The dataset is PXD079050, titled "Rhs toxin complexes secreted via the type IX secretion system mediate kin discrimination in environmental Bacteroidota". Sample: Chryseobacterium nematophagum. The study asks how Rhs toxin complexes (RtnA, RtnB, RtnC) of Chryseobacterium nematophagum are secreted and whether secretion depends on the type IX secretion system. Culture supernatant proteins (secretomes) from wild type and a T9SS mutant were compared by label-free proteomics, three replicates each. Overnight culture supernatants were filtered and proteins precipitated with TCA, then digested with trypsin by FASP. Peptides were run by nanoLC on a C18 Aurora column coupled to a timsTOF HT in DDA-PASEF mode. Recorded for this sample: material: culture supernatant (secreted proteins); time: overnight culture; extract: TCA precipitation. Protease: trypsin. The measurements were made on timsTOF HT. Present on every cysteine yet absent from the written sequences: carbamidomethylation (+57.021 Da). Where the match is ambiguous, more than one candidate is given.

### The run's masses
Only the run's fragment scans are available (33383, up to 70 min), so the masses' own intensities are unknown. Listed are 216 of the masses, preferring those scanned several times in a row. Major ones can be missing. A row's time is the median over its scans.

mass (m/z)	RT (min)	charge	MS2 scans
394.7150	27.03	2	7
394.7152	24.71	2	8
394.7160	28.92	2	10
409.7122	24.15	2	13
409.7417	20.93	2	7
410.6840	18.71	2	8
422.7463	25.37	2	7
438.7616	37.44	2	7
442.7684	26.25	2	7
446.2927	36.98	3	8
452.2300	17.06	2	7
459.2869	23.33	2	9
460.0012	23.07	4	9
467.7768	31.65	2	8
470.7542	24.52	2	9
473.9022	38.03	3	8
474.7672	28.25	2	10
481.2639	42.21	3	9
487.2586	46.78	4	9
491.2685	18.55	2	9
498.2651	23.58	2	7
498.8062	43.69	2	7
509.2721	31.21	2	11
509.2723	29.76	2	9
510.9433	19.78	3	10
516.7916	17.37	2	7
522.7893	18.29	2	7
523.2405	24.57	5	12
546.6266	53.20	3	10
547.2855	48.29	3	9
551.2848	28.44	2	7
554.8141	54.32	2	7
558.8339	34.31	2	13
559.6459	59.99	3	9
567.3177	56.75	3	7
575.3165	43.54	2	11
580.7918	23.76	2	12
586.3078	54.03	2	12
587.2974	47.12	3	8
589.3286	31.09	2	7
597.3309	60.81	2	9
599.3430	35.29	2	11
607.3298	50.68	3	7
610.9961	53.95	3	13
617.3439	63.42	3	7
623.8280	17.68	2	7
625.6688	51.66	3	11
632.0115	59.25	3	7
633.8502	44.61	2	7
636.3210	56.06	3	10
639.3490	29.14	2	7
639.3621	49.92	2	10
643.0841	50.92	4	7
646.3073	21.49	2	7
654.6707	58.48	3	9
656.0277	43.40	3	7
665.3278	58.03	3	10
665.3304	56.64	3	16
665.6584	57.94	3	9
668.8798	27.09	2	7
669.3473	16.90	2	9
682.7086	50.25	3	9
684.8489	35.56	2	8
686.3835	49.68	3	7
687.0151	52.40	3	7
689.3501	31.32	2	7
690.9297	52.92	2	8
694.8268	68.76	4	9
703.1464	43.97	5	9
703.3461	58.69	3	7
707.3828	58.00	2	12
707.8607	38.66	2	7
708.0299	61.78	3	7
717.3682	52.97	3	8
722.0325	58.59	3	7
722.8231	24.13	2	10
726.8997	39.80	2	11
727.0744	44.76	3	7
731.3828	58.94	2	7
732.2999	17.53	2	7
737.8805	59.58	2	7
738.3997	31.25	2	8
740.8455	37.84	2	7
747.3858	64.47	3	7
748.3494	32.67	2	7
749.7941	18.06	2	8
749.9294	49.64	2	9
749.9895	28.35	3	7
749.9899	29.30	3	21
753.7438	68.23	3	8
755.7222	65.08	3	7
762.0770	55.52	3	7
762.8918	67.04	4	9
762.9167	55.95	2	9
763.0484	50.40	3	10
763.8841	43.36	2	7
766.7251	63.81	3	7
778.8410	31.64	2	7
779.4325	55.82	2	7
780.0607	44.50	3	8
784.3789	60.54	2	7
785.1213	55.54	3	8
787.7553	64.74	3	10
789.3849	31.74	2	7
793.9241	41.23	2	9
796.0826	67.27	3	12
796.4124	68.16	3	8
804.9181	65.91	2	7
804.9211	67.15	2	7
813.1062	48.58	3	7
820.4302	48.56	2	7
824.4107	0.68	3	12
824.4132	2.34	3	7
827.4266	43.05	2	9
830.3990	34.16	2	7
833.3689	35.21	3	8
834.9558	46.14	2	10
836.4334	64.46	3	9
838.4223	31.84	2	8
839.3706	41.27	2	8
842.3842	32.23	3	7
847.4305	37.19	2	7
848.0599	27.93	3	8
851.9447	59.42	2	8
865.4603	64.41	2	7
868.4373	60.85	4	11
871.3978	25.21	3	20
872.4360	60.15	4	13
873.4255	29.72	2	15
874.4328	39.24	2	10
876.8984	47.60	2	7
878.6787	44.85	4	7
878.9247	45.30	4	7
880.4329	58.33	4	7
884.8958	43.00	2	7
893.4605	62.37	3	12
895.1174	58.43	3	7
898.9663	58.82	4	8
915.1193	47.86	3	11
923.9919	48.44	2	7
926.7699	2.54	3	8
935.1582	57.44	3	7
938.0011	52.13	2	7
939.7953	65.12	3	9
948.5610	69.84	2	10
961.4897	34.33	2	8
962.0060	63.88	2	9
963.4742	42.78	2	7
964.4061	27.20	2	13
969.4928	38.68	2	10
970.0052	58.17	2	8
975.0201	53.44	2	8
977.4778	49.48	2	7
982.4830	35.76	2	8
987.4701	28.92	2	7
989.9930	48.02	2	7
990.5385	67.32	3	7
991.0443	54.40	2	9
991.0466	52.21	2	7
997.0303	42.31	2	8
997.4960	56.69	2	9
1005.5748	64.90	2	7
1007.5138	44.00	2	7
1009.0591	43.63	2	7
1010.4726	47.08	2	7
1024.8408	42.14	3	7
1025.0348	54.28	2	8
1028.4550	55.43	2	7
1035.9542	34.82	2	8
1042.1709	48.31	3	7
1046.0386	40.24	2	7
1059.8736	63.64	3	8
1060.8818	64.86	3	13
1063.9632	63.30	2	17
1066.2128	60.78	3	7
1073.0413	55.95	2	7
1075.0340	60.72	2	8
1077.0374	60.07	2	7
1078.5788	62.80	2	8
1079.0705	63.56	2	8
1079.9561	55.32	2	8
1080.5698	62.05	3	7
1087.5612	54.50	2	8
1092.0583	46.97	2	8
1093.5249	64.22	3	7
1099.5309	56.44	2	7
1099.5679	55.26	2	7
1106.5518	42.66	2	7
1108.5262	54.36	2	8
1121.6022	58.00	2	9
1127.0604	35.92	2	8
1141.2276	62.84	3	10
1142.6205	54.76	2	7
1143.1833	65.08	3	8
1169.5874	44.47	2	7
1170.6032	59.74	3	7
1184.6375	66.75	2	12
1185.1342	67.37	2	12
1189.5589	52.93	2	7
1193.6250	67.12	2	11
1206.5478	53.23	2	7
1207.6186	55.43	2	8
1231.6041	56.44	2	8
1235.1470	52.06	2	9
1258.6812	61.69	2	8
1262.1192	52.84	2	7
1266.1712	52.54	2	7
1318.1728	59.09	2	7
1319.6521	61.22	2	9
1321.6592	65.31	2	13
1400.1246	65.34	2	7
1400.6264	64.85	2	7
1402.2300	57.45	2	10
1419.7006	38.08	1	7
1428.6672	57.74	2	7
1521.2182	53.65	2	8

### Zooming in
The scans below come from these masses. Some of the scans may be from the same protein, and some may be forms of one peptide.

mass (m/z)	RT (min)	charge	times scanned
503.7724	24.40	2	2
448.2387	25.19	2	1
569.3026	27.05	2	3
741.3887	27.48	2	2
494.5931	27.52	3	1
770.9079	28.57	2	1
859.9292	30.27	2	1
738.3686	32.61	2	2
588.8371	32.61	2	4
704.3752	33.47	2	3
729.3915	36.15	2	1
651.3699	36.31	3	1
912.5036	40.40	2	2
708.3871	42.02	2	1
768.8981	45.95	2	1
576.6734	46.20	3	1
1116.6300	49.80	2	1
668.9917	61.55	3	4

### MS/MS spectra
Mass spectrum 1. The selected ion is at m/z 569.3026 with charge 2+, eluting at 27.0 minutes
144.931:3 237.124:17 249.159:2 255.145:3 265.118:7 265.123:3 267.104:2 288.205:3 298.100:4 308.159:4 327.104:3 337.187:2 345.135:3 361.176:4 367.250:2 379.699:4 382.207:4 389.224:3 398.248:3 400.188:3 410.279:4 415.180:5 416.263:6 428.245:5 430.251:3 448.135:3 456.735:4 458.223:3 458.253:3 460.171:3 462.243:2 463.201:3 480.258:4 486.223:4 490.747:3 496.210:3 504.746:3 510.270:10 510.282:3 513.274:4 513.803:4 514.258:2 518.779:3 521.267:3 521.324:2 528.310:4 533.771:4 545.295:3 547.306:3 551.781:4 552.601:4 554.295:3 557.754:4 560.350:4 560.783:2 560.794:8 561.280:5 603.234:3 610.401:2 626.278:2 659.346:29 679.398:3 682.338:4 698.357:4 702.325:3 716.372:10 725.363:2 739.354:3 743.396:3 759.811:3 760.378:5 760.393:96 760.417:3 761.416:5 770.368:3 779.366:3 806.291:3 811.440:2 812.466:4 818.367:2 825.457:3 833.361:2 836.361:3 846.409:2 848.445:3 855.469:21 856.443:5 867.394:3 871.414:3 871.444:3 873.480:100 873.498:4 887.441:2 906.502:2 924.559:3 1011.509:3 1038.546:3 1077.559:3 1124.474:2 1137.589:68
Rank 1: TYLTNEQIR - 99%
What each peak is:
  288.205 y2
  416.263 y3
  545.295 y4
  659.346 y5
  760.393 y6
  873.480 y7
  518.779 y8^2+
  265.118 b2
  398.248 y3-H2O
  855.469 y7-H2O
  856.443 y7-NH3
  428.245 y7-H2O^2+
  510.270 y8-NH3^2+
  833.361 b7-NH3
  237.124 a2
  560.783 precursor-NH3^2+
  1137.589 precursor
  458.223 int LTNE

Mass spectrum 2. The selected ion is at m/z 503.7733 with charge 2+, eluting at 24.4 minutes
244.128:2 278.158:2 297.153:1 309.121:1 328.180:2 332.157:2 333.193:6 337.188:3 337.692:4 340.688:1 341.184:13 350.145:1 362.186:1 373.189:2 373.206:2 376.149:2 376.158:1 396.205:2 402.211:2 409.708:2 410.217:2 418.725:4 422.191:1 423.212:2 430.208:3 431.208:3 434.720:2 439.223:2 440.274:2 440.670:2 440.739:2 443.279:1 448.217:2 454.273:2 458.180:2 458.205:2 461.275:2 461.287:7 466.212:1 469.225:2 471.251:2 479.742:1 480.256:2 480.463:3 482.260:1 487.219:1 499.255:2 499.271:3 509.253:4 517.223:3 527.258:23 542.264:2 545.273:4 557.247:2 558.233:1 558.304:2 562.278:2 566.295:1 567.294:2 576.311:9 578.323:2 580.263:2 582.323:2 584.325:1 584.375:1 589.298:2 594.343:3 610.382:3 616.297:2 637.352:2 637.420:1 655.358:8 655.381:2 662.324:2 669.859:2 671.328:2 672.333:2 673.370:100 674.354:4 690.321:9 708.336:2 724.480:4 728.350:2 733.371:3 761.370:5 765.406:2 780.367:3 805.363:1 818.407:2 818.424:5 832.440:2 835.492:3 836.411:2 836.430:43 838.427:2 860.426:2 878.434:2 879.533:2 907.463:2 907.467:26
Rank 1: VAYPDKWK - 99%
What each peak is:
  333.193 y2
  461.287 y3
  576.311 y4
  673.370 y5
  337.188 y5^2+
  836.430 y6
  418.725 y6^2+
  907.467 y7
  674.354 b6
  860.426 b7
  443.279 y3-H2O
  558.304 y4-H2O
  655.358 y5-H2O
  328.180 y5-H2O^2+
  818.424 y6-H2O
  409.708 y6-H2O^2+
  832.440 a7
  244.128 int DK
  341.184 int PDK
  376.149 int YPD
  430.208 int DKW
  527.258 int PDKW

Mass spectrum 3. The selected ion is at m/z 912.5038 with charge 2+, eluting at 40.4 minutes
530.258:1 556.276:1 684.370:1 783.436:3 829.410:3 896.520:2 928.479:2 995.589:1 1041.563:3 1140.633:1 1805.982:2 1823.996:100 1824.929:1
Rank 1: VGVNADKVIVGEIGYYK - 90%
What each peak is:
  530.258 y4
  829.410 y7
  928.479 y8
  1041.563 y9
  1140.633 y10
  556.276 b6
  684.370 b7
  783.436 b8
  896.520 b9
  995.589 b10
  1823.996 precursor

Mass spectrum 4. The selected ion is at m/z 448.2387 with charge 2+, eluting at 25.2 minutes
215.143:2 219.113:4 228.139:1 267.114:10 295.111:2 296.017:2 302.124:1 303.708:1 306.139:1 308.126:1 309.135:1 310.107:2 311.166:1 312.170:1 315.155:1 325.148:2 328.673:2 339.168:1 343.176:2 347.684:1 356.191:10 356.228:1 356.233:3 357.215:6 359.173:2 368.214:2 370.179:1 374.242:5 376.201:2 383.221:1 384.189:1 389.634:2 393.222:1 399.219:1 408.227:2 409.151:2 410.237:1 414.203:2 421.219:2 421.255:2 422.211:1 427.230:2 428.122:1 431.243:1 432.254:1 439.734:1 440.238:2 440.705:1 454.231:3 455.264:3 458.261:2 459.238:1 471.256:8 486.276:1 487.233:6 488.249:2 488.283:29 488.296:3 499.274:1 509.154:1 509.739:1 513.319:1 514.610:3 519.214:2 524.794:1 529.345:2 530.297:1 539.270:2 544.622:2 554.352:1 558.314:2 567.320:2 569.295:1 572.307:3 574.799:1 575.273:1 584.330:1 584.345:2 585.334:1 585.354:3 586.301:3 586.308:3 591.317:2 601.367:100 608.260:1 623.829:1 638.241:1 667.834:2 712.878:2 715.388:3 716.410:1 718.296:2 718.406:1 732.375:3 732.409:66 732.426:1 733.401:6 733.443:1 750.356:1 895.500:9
Rank 1: YMINQVK - 95%
What each peak is:
  374.242 y3
  488.283 y4
  601.367 y5
  732.409 y6
  295.111 b2
  356.228 y3-H2O
  357.215 y3-NH3
  471.256 y4-NH3
  584.345 y5-NH3
  715.388 y6-NH3
  267.114 a2
  356.191 int INQ
  359.173 int MIN
  455.264 int INQV
  487.233 int MINQ

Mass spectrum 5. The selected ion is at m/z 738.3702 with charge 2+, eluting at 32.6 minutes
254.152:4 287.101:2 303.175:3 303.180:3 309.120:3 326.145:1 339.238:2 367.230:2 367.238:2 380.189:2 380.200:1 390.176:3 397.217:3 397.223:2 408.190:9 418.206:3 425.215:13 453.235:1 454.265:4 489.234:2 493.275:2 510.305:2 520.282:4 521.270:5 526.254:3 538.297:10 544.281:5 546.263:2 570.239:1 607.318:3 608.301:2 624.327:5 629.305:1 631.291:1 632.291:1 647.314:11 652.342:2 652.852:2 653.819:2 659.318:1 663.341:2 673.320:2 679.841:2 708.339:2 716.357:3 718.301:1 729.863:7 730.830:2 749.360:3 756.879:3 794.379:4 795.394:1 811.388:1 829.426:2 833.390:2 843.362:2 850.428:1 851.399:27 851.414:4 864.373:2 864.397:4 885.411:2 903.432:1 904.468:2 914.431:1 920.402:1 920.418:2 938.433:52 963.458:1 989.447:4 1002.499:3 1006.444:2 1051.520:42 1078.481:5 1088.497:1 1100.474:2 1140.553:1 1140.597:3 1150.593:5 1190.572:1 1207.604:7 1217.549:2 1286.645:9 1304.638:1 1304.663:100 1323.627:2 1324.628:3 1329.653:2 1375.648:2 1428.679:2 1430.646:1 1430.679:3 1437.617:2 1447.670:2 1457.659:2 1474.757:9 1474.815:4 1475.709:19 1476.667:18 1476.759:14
Rank 1: GNPGVISGFTQDQR - 99%
What each peak is:
  303.175 y2
  418.206 y3
  546.263 y4
  647.314 y5
  794.379 y6
  851.399 y7
  938.433 y8
  1051.520 y9
  526.254 y9^2+
  1150.593 y10
  1207.604 y11
  1304.663 y12
  326.145 b4
  425.215 b5
  538.297 b6
  829.426 b9
  629.305 y5-H2O
  833.390 y7-H2O
  920.418 y8-H2O
  1190.572 y11-NH3
  1286.645 y12-H2O
  309.120 b4-NH3
  408.190 b5-NH3
  520.282 b6-H2O
  521.270 b6-NH3
  607.318 b7-H2O
  608.301 b7-NH3
  397.217 a5
  510.305 a6
  729.863 precursor-NH3^2+
  254.152 int PGV
  454.265 int PGVIS
Another precursor seems to contribute: NGDIDVDNMEVTR, charge 2, m/z 739.34; its peaks: b3 287.101, y6 749.360, y8 963.458, y9 1078.481

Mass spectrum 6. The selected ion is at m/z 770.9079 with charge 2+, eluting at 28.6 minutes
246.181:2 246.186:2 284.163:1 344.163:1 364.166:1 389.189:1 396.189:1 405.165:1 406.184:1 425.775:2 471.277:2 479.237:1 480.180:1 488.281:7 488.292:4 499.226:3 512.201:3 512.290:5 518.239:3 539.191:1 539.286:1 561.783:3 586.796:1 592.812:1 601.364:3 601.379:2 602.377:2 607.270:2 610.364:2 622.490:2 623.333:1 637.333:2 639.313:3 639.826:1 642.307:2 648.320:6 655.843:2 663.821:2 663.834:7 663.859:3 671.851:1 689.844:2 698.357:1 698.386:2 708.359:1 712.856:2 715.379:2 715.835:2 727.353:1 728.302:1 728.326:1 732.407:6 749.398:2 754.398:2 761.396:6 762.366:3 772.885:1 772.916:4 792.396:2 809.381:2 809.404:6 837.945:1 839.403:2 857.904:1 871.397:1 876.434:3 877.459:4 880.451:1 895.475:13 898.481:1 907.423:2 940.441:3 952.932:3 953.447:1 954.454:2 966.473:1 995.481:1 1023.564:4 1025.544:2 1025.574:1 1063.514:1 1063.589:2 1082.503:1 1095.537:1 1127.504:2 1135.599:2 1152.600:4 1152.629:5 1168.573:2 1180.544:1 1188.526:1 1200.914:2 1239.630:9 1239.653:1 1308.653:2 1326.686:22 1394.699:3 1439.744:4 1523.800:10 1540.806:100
Compared with scan 4, this peptide measures about 645.34 Da heavier. Shared peaks include that scan's y4, y5 and y6. Moved by the same mass: scan 4's b2 to 940.441 (b8 here).
Rank 1: TLSSEKYMINQVK - 99%
What each peak is:
  246.181 y2
  488.281 y4
  601.364 y5
  732.407 y6
  895.475 y7
  1023.564 y8
  512.290 y8^2+
  1152.600 y9
  1239.630 y10
  1326.686 y11
  663.834 y11^2+
  1439.744 y12
  518.239 b5
  809.404 b7
  940.441 b8
  648.320 b11^2+
  1394.699 b12
  715.379 y6-NH3
  1135.599 y9-NH3
  1308.653 y11-H2O
  284.163 b3-H2O
  639.313 b11-H2O^2+
  1540.806 precursor

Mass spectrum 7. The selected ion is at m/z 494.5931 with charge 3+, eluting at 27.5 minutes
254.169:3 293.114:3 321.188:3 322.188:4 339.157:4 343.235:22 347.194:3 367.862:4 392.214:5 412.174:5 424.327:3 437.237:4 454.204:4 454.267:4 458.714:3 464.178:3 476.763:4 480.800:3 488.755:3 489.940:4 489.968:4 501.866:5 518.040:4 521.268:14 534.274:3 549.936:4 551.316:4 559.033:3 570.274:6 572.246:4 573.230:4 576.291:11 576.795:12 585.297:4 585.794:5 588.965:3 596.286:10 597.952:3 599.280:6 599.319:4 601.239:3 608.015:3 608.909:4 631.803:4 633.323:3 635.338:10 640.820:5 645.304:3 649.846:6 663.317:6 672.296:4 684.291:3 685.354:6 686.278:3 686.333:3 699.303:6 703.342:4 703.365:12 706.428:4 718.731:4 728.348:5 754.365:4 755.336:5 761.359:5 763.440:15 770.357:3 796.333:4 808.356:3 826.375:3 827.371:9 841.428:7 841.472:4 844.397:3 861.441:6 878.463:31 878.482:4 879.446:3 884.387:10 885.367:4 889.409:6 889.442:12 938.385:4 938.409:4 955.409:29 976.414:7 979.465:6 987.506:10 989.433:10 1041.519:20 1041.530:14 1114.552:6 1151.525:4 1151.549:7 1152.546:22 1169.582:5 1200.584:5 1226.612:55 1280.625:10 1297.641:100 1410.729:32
Rank 1: ALAGQYDKYEPVK - 99%
What each peak is:
  343.235 y3
  635.338 y5
  763.440 y6
  878.463 y7
  1041.530 y8
  521.268 y8^2+
  1169.582 y9
  585.297 y9^2+
  1226.612 y10
  1297.641 y11
  1410.729 y12
  570.274 b10^2+
  454.267 y4-H2O
  861.441 y7-NH3
  1152.546 y9-NH3
  576.291 y9-H2O^2+
  1280.625 y11-NH3
  640.820 y11-NH3^2+
  293.114 int YE
  464.178 int GQYD
  576.795 y9-H2O^2+ M+1
  585.794 y9^2+ M+1

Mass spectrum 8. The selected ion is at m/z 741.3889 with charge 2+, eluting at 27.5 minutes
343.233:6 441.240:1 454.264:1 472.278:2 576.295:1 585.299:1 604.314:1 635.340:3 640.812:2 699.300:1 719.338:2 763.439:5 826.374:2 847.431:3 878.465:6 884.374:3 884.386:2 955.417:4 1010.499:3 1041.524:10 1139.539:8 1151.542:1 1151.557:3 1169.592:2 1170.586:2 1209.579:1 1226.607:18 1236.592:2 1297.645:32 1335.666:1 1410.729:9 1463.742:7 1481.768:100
Same neutral mass as scan 7, in a different charge state and at about the same time. The peaks in common include that scan's y6, y7, y8, y9, y9^2+, y10, y11 and y12.
Rank 1: ALAGQYDKYEPVK - 99%
What each peak is:
  343.233 y3
  472.278 y4
  635.340 y5
  763.439 y6
  878.465 y7
  1041.524 y8
  1169.592 y9
  585.299 y9^2+
  1226.607 y10
  1297.645 y11
  1410.729 y12
  441.240 b5
  604.314 b6
  719.338 b7
  847.431 b8
  1010.499 b9
  1139.539 b10
  1236.592 b11
  1335.666 b12
  454.264 y4-H2O
  576.295 y9-H2O^2+
  1209.579 y10-NH3
  640.812 y11-NH3^2+
  1481.768 precursor
  1170.586 y9 M+1

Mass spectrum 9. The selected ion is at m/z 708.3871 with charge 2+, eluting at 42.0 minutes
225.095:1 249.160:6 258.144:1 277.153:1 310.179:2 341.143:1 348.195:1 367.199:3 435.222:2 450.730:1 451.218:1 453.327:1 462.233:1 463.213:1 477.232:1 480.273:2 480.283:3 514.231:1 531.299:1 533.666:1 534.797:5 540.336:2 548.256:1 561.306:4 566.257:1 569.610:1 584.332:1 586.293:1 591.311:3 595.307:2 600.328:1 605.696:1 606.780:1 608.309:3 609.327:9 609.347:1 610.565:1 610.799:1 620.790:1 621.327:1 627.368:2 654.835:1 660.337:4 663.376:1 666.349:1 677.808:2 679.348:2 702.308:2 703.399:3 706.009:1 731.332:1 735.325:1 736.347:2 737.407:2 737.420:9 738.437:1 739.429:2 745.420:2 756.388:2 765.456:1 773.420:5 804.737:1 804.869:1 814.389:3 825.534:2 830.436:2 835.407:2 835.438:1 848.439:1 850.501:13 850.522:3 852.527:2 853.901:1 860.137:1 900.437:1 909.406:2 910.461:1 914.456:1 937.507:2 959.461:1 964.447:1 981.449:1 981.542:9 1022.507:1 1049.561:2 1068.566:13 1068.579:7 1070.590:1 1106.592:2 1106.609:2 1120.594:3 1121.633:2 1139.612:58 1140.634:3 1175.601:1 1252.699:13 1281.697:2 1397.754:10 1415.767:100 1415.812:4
Rank 1: YIASMLKELGYK - 99%
What each peak is:
  310.179 y2
  367.199 y3
  480.283 y4
  609.327 y5
  737.420 y6
  850.501 y7
  981.542 y8
  1068.579 y9
  534.797 y9^2+
  1139.612 y10
  1252.699 y11
  277.153 b2
  348.195 b3
  435.222 b4
  566.257 b5
  679.348 b6
  1049.561 b9
  1106.592 b10
  591.311 y5-H2O
  561.306 y10-H2O^2+
  548.256 b5-H2O
  249.160 a2
  1415.767 precursor

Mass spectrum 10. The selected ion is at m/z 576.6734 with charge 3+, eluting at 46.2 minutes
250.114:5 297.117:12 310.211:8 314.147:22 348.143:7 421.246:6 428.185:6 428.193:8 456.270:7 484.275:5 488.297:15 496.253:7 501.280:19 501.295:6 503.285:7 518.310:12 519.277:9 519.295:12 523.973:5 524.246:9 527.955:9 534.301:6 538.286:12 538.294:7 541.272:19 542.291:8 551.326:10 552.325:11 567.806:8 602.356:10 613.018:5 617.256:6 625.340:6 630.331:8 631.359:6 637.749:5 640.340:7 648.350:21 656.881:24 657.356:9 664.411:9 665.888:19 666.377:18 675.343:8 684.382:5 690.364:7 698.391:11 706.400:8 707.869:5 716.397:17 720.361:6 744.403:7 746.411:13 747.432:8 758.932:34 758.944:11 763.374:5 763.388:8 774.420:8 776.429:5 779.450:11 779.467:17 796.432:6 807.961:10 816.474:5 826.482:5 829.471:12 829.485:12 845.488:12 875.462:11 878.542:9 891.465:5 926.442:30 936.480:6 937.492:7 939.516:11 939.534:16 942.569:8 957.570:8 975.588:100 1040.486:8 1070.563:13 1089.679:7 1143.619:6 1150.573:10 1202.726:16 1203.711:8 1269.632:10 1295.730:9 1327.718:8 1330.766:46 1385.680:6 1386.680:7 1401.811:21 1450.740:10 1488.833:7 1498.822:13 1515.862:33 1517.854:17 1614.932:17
Rank 1: LVNAQNLPVIKDYLK - 99%
What each peak is:
  538.286 y4
  666.377 y5
  779.467 y6
  878.542 y7
  975.588 y8
  488.297 y8^2+
  1202.726 y10
  1330.766 y11
  665.888 y11^2+
  1401.811 y12
  1515.862 y13
  1614.932 y14
  807.961 y14^2+
  640.340 b6
  957.570 y8-H2O
  656.881 y11-H2O^2+
  1498.822 y13-NH3
  310.211 int LPV
  314.147 int NAQ
  716.397 int PVIKDY

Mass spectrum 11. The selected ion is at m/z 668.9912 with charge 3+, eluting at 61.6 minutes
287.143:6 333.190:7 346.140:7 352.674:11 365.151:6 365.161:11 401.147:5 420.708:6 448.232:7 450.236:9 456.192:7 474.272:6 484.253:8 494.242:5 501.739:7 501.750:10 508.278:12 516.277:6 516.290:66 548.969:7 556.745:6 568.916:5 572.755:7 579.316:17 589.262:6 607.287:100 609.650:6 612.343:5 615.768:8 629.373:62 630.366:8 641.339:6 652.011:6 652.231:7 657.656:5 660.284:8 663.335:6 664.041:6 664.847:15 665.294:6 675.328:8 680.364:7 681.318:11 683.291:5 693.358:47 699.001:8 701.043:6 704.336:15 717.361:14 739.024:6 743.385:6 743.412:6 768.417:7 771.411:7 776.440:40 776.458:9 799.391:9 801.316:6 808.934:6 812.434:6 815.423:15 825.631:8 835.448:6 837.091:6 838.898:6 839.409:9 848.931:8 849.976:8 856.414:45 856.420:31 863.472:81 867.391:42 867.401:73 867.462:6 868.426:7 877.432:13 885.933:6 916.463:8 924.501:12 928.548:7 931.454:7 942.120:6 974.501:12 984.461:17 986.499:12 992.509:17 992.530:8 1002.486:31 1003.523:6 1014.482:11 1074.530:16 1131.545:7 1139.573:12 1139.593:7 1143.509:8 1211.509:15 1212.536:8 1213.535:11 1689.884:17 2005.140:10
Rank 1: SFGPLTNVDAFYNAFDVK - 90%
What each peak is:
  508.278 y4
  579.316 y5
  693.358 y6
  856.420 y7
  1074.530 y9
  885.933 y16^2+
  717.361 b7
  931.454 b9
  1002.486 b10
  877.432 y16-NH3^2+
  484.253 b5-H2O
  799.391 b8-NH3
  1131.545 b11-H2O
  974.501 a10

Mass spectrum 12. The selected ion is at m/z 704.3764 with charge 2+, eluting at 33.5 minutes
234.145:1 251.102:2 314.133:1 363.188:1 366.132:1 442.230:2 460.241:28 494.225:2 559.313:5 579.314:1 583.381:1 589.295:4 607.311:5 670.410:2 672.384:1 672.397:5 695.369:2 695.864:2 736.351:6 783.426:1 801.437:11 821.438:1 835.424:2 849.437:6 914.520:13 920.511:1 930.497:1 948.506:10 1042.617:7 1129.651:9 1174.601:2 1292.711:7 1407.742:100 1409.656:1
Rank 1: DYSKLEIVPESK - 99%
What each peak is:
  234.145 y2
  363.188 y3
  460.241 y4
  559.313 y5
  672.397 y6
  801.437 y7
  914.520 y8
  1042.617 y9
  1129.651 y10
  1292.711 y11
  366.132 b3
  494.225 b4
  607.311 b5
  736.351 b6
  849.437 b7
  948.506 b8
  1174.601 b10
  442.230 y4-H2O
  783.426 y7-H2O
  589.295 b5-H2O
  930.497 b8-H2O
  251.102 a2
  579.314 a5
  821.438 a7
  920.511 a8
  695.369 precursor-H2O^2+
  695.864 precursor-NH3^2+
  1407.742 precursor
  314.133 int PES

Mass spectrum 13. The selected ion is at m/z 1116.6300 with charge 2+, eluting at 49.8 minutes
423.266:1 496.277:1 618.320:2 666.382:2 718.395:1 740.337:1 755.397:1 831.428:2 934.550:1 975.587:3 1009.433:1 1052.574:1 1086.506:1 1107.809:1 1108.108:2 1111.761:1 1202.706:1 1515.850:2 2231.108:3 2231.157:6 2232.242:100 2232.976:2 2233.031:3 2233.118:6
Against scan 10, this peptide measures about 504.25 Da heavier. The peaks in common include that scan's y5, y8, y10 and y13.
Rank 1: NFDKLVNAQNLPVIKDYLK - 90%
What each peak is:
  423.266 y3
  666.382 y5
  975.587 y8
  1202.706 y10
  1515.850 y13
  618.320 b5
  831.428 b7
  718.395 b13-H2O^2+
  1108.108 precursor-NH3^2+
  2232.242 precursor

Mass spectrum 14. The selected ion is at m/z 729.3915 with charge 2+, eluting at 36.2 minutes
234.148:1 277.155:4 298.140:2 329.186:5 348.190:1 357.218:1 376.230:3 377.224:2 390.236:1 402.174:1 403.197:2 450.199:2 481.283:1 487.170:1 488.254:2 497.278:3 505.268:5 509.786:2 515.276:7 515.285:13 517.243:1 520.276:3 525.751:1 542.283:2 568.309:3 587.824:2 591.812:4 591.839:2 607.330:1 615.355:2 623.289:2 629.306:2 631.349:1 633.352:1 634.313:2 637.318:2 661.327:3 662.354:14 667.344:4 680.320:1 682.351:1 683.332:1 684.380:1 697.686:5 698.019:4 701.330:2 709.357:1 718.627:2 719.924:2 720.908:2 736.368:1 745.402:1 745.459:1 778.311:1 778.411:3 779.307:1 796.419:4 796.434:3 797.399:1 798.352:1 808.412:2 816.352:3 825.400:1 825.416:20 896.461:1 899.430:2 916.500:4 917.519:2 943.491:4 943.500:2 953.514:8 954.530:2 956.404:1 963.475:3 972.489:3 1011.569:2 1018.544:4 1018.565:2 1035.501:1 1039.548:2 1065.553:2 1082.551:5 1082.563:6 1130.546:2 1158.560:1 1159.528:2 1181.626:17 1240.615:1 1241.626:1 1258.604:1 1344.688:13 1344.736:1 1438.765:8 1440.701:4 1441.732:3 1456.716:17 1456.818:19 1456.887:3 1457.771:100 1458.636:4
Rank 1: LYVEKYFPAEAK - 99%
What each peak is:
  515.285 y5
  662.354 y6
  825.416 y7
  953.514 y8
  1082.551 y9
  1181.626 y10
  1344.688 y11
  277.155 b2
  376.230 b3
  505.268 b4
  796.419 b6
  943.491 b7
  1240.615 b10
  329.186 y3-H2O
  497.278 y5-H2O
  615.355 b5-H2O
  778.411 b6-H2O
  1457.771 precursor
  298.140 int PAE
  520.276 int YVEK
  1241.626 b10 M+1

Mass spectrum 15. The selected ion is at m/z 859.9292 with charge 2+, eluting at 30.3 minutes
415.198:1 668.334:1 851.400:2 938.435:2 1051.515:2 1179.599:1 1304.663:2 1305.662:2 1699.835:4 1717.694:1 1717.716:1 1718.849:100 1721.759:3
Compared with scan 5, this peptide measures about 243.12 Da heavier. Shared peaks include scan 5's y7, y8, y9 and y12. Shifted by that mass: scan 5's b5 to 668.334 (b7 here).
Rank 1: DKGNPGVISGFTQDQR - 90%
What each peak is:
  851.400 y7
  938.435 y8
  1051.515 y9
  1304.663 y12
  415.198 b4
  668.334 b7
  1718.849 precursor
  1305.662 y12 M+1

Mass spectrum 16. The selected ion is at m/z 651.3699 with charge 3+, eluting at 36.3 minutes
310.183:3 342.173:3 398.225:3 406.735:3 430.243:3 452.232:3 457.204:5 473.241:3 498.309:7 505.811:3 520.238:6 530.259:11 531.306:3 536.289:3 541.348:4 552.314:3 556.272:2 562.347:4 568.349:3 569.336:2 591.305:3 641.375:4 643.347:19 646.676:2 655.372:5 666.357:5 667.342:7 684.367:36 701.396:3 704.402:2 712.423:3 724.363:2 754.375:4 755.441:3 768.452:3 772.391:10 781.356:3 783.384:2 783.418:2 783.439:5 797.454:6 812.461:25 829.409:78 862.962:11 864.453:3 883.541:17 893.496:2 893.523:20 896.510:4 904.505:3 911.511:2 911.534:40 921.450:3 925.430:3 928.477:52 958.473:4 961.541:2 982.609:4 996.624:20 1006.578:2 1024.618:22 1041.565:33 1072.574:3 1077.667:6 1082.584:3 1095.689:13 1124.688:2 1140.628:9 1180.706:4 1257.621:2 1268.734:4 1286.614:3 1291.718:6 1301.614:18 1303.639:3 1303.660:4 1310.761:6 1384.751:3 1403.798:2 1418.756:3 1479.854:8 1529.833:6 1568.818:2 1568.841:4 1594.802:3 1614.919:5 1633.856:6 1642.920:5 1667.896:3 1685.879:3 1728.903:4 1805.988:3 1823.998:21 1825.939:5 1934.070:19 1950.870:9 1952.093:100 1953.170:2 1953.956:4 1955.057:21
Compared with scan 3, the neutral mass is about 128.09 Da heavier. Recurring here: that scan's y4, y7, y8, y9 and y10. Moved by the same mass: scan 3's b6 to 684.367 (b7 here), b7 to 812.461 (b8 here), b8 to 911.534 (b9 here), b9 to 1024.618 (b10 here).
Rank 1: KVGVNADKVIVGEIGYYK - 99%
What each peak is:
  473.241 y3
  530.259 y4
  643.347 y5
  772.391 y6
  829.409 y7
  928.477 y8
  1041.565 y9
  1140.628 y10
  1268.734 y11
  1568.841 y14
  1667.896 y15
  862.962 y16^2+
  1823.998 y17
  498.309 b5
  569.336 b6
  684.367 b7
  812.461 b8
  406.735 b8^2+
  911.534 b9
  1024.618 b10
  562.347 b11^2+
  1180.706 b12
  655.372 b13^2+
  1479.854 b15
  1642.920 b16
  1805.988 b17
  754.375 y6-H2O
  552.314 b6-NH3
  666.357 b7-H2O
  667.342 b7-NH3
  398.225 b8-NH3^2+
  893.523 b9-H2O
  541.348 a6
  883.541 a9
  996.624 a10
  1614.919 a16
  1952.093 precursor

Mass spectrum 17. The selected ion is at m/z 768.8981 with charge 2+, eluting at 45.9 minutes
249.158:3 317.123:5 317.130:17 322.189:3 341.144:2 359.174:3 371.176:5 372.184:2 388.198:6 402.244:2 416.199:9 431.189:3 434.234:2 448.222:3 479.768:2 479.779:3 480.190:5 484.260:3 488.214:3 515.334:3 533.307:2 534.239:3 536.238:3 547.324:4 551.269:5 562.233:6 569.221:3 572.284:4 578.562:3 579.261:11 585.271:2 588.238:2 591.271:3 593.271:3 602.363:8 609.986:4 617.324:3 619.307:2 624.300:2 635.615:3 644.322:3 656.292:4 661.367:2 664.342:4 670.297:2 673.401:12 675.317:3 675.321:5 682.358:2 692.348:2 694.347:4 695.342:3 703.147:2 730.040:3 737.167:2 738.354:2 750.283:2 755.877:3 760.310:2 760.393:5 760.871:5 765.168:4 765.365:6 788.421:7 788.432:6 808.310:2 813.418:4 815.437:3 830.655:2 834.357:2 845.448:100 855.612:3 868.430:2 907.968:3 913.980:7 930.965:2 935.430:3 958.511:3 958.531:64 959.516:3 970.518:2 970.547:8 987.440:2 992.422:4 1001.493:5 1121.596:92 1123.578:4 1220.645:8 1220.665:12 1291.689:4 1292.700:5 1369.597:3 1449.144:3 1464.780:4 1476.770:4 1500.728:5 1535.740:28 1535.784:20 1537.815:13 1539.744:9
Rank 1: MNAVYLGDASLGLGR - 99%
What each peak is:
  402.244 y4
  515.334 y5
  602.363 y6
  673.401 y7
  788.421 y8
  845.448 y9
  958.531 y10
  479.768 y10^2+
  1121.596 y11
  1220.665 y12
  1291.689 y13
  317.130 b3
  416.199 b4
  579.261 b5
  692.348 b6
  935.430 b9
  562.233 b5-NH3
  675.317 b6-NH3
  551.269 a5
  760.393 precursor-NH3^2+
  448.222 int NAVY
  1292.700 y13 M+1

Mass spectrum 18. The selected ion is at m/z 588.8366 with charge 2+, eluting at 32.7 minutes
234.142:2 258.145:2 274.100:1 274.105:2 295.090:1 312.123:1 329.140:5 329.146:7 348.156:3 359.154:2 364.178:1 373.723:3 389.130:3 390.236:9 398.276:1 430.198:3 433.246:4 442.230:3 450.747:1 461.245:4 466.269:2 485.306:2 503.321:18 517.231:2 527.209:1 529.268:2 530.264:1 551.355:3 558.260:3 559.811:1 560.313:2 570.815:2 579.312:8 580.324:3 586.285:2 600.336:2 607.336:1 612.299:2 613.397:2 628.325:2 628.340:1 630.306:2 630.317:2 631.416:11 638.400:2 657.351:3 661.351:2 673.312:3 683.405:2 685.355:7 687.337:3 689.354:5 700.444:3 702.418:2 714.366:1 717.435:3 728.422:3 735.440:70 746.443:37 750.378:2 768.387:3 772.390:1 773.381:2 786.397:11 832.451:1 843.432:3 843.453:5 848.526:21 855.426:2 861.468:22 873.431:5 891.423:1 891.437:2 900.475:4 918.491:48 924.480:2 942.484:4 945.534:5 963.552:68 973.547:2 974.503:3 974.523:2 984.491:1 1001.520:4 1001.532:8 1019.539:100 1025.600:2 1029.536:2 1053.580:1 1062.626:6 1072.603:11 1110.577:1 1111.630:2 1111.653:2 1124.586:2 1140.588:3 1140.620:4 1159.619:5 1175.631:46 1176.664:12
Rank 1: NVDLPSYLKK - 99%
What each peak is:
  551.355 y4
  735.440 y6
  848.526 y7
  963.552 y8
  1062.626 y9
  329.146 b3
  442.230 b4
  717.435 y6-H2O
  945.534 y8-H2O
  312.123 b3-NH3
  580.324 precursor-NH3^2+
  1176.664 precursor
  348.156 int PSY

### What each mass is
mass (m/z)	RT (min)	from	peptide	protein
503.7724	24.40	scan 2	VAYPDKWK	M13 family peptidase (A0A3M7L7M8)
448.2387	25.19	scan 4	YMINQVK	M13 family peptidase (A0A3M7L7M8)
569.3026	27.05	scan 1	TYLTNEQIR	M13 family peptidase (A0A3M7L7M8)
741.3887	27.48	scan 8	ALAGQYDKYEPVK	M13 family peptidase (A0A3M7L7M8)
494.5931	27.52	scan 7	ALAGQYDKYEPVK	M13 family peptidase (A0A3M7L7M8)
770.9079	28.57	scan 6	TLSSEKYMINQVK	M13 family peptidase (A0A3M7L7M8)
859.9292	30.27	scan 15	DKGNPGVISGFTQDQR	M13 family peptidase (A0A3M7L7M8)
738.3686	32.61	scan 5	GNPGVISGFTQDQR	M13 family peptidase (A0A3M7L7M8)
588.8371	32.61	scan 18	NVDLPSYLKK	M13 family peptidase (A0A3M7L7M8)
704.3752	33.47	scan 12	DYSKLEIVPESK	M13 family peptidase (A0A3M7L7M8)
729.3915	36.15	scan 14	LYVEKYFPAEAK	M13 family peptidase (A0A3M7L7M8)
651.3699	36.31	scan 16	KVGVNADKVIVGEIGYYK	M13 family peptidase (A0A3M7L7M8)
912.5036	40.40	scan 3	VGVNADKVIVGEIGYYK	M13 family peptidase (A0A3M7L7M8)
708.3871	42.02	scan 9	YIASMLKELGYK	M13 family peptidase (A0A3M7L7M8)
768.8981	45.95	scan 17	MNAVYLGDASLGLGR	M13 family peptidase (A0A3M7L7M8)
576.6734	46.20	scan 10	LVNAQNLPVIKDYLK	M13 family peptidase (A0A3M7L7M8)
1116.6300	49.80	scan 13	NFDKLVNAQNLPVIKDYLK	M13 family peptidase (A0A3M7L7M8)
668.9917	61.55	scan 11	SFGPLTNVDAFYNAFDVK	M13 family peptidase (A0A3M7L7M8)

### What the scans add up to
- Scans 1, 2, 3, 4, 5, 6, 7, 8, 9, 10, 11, 12, 13, 14, 15, 16, 17 and 18: 17 peptides of M13 family peptidase (D1632_14295, A0A3M7L7M8). These scans cover residues 175-189, 209-220, 239-247, 267-312, 367-378, 421-440, 558-570, 603-618, 629-641 and 652-669 of its 685 residues.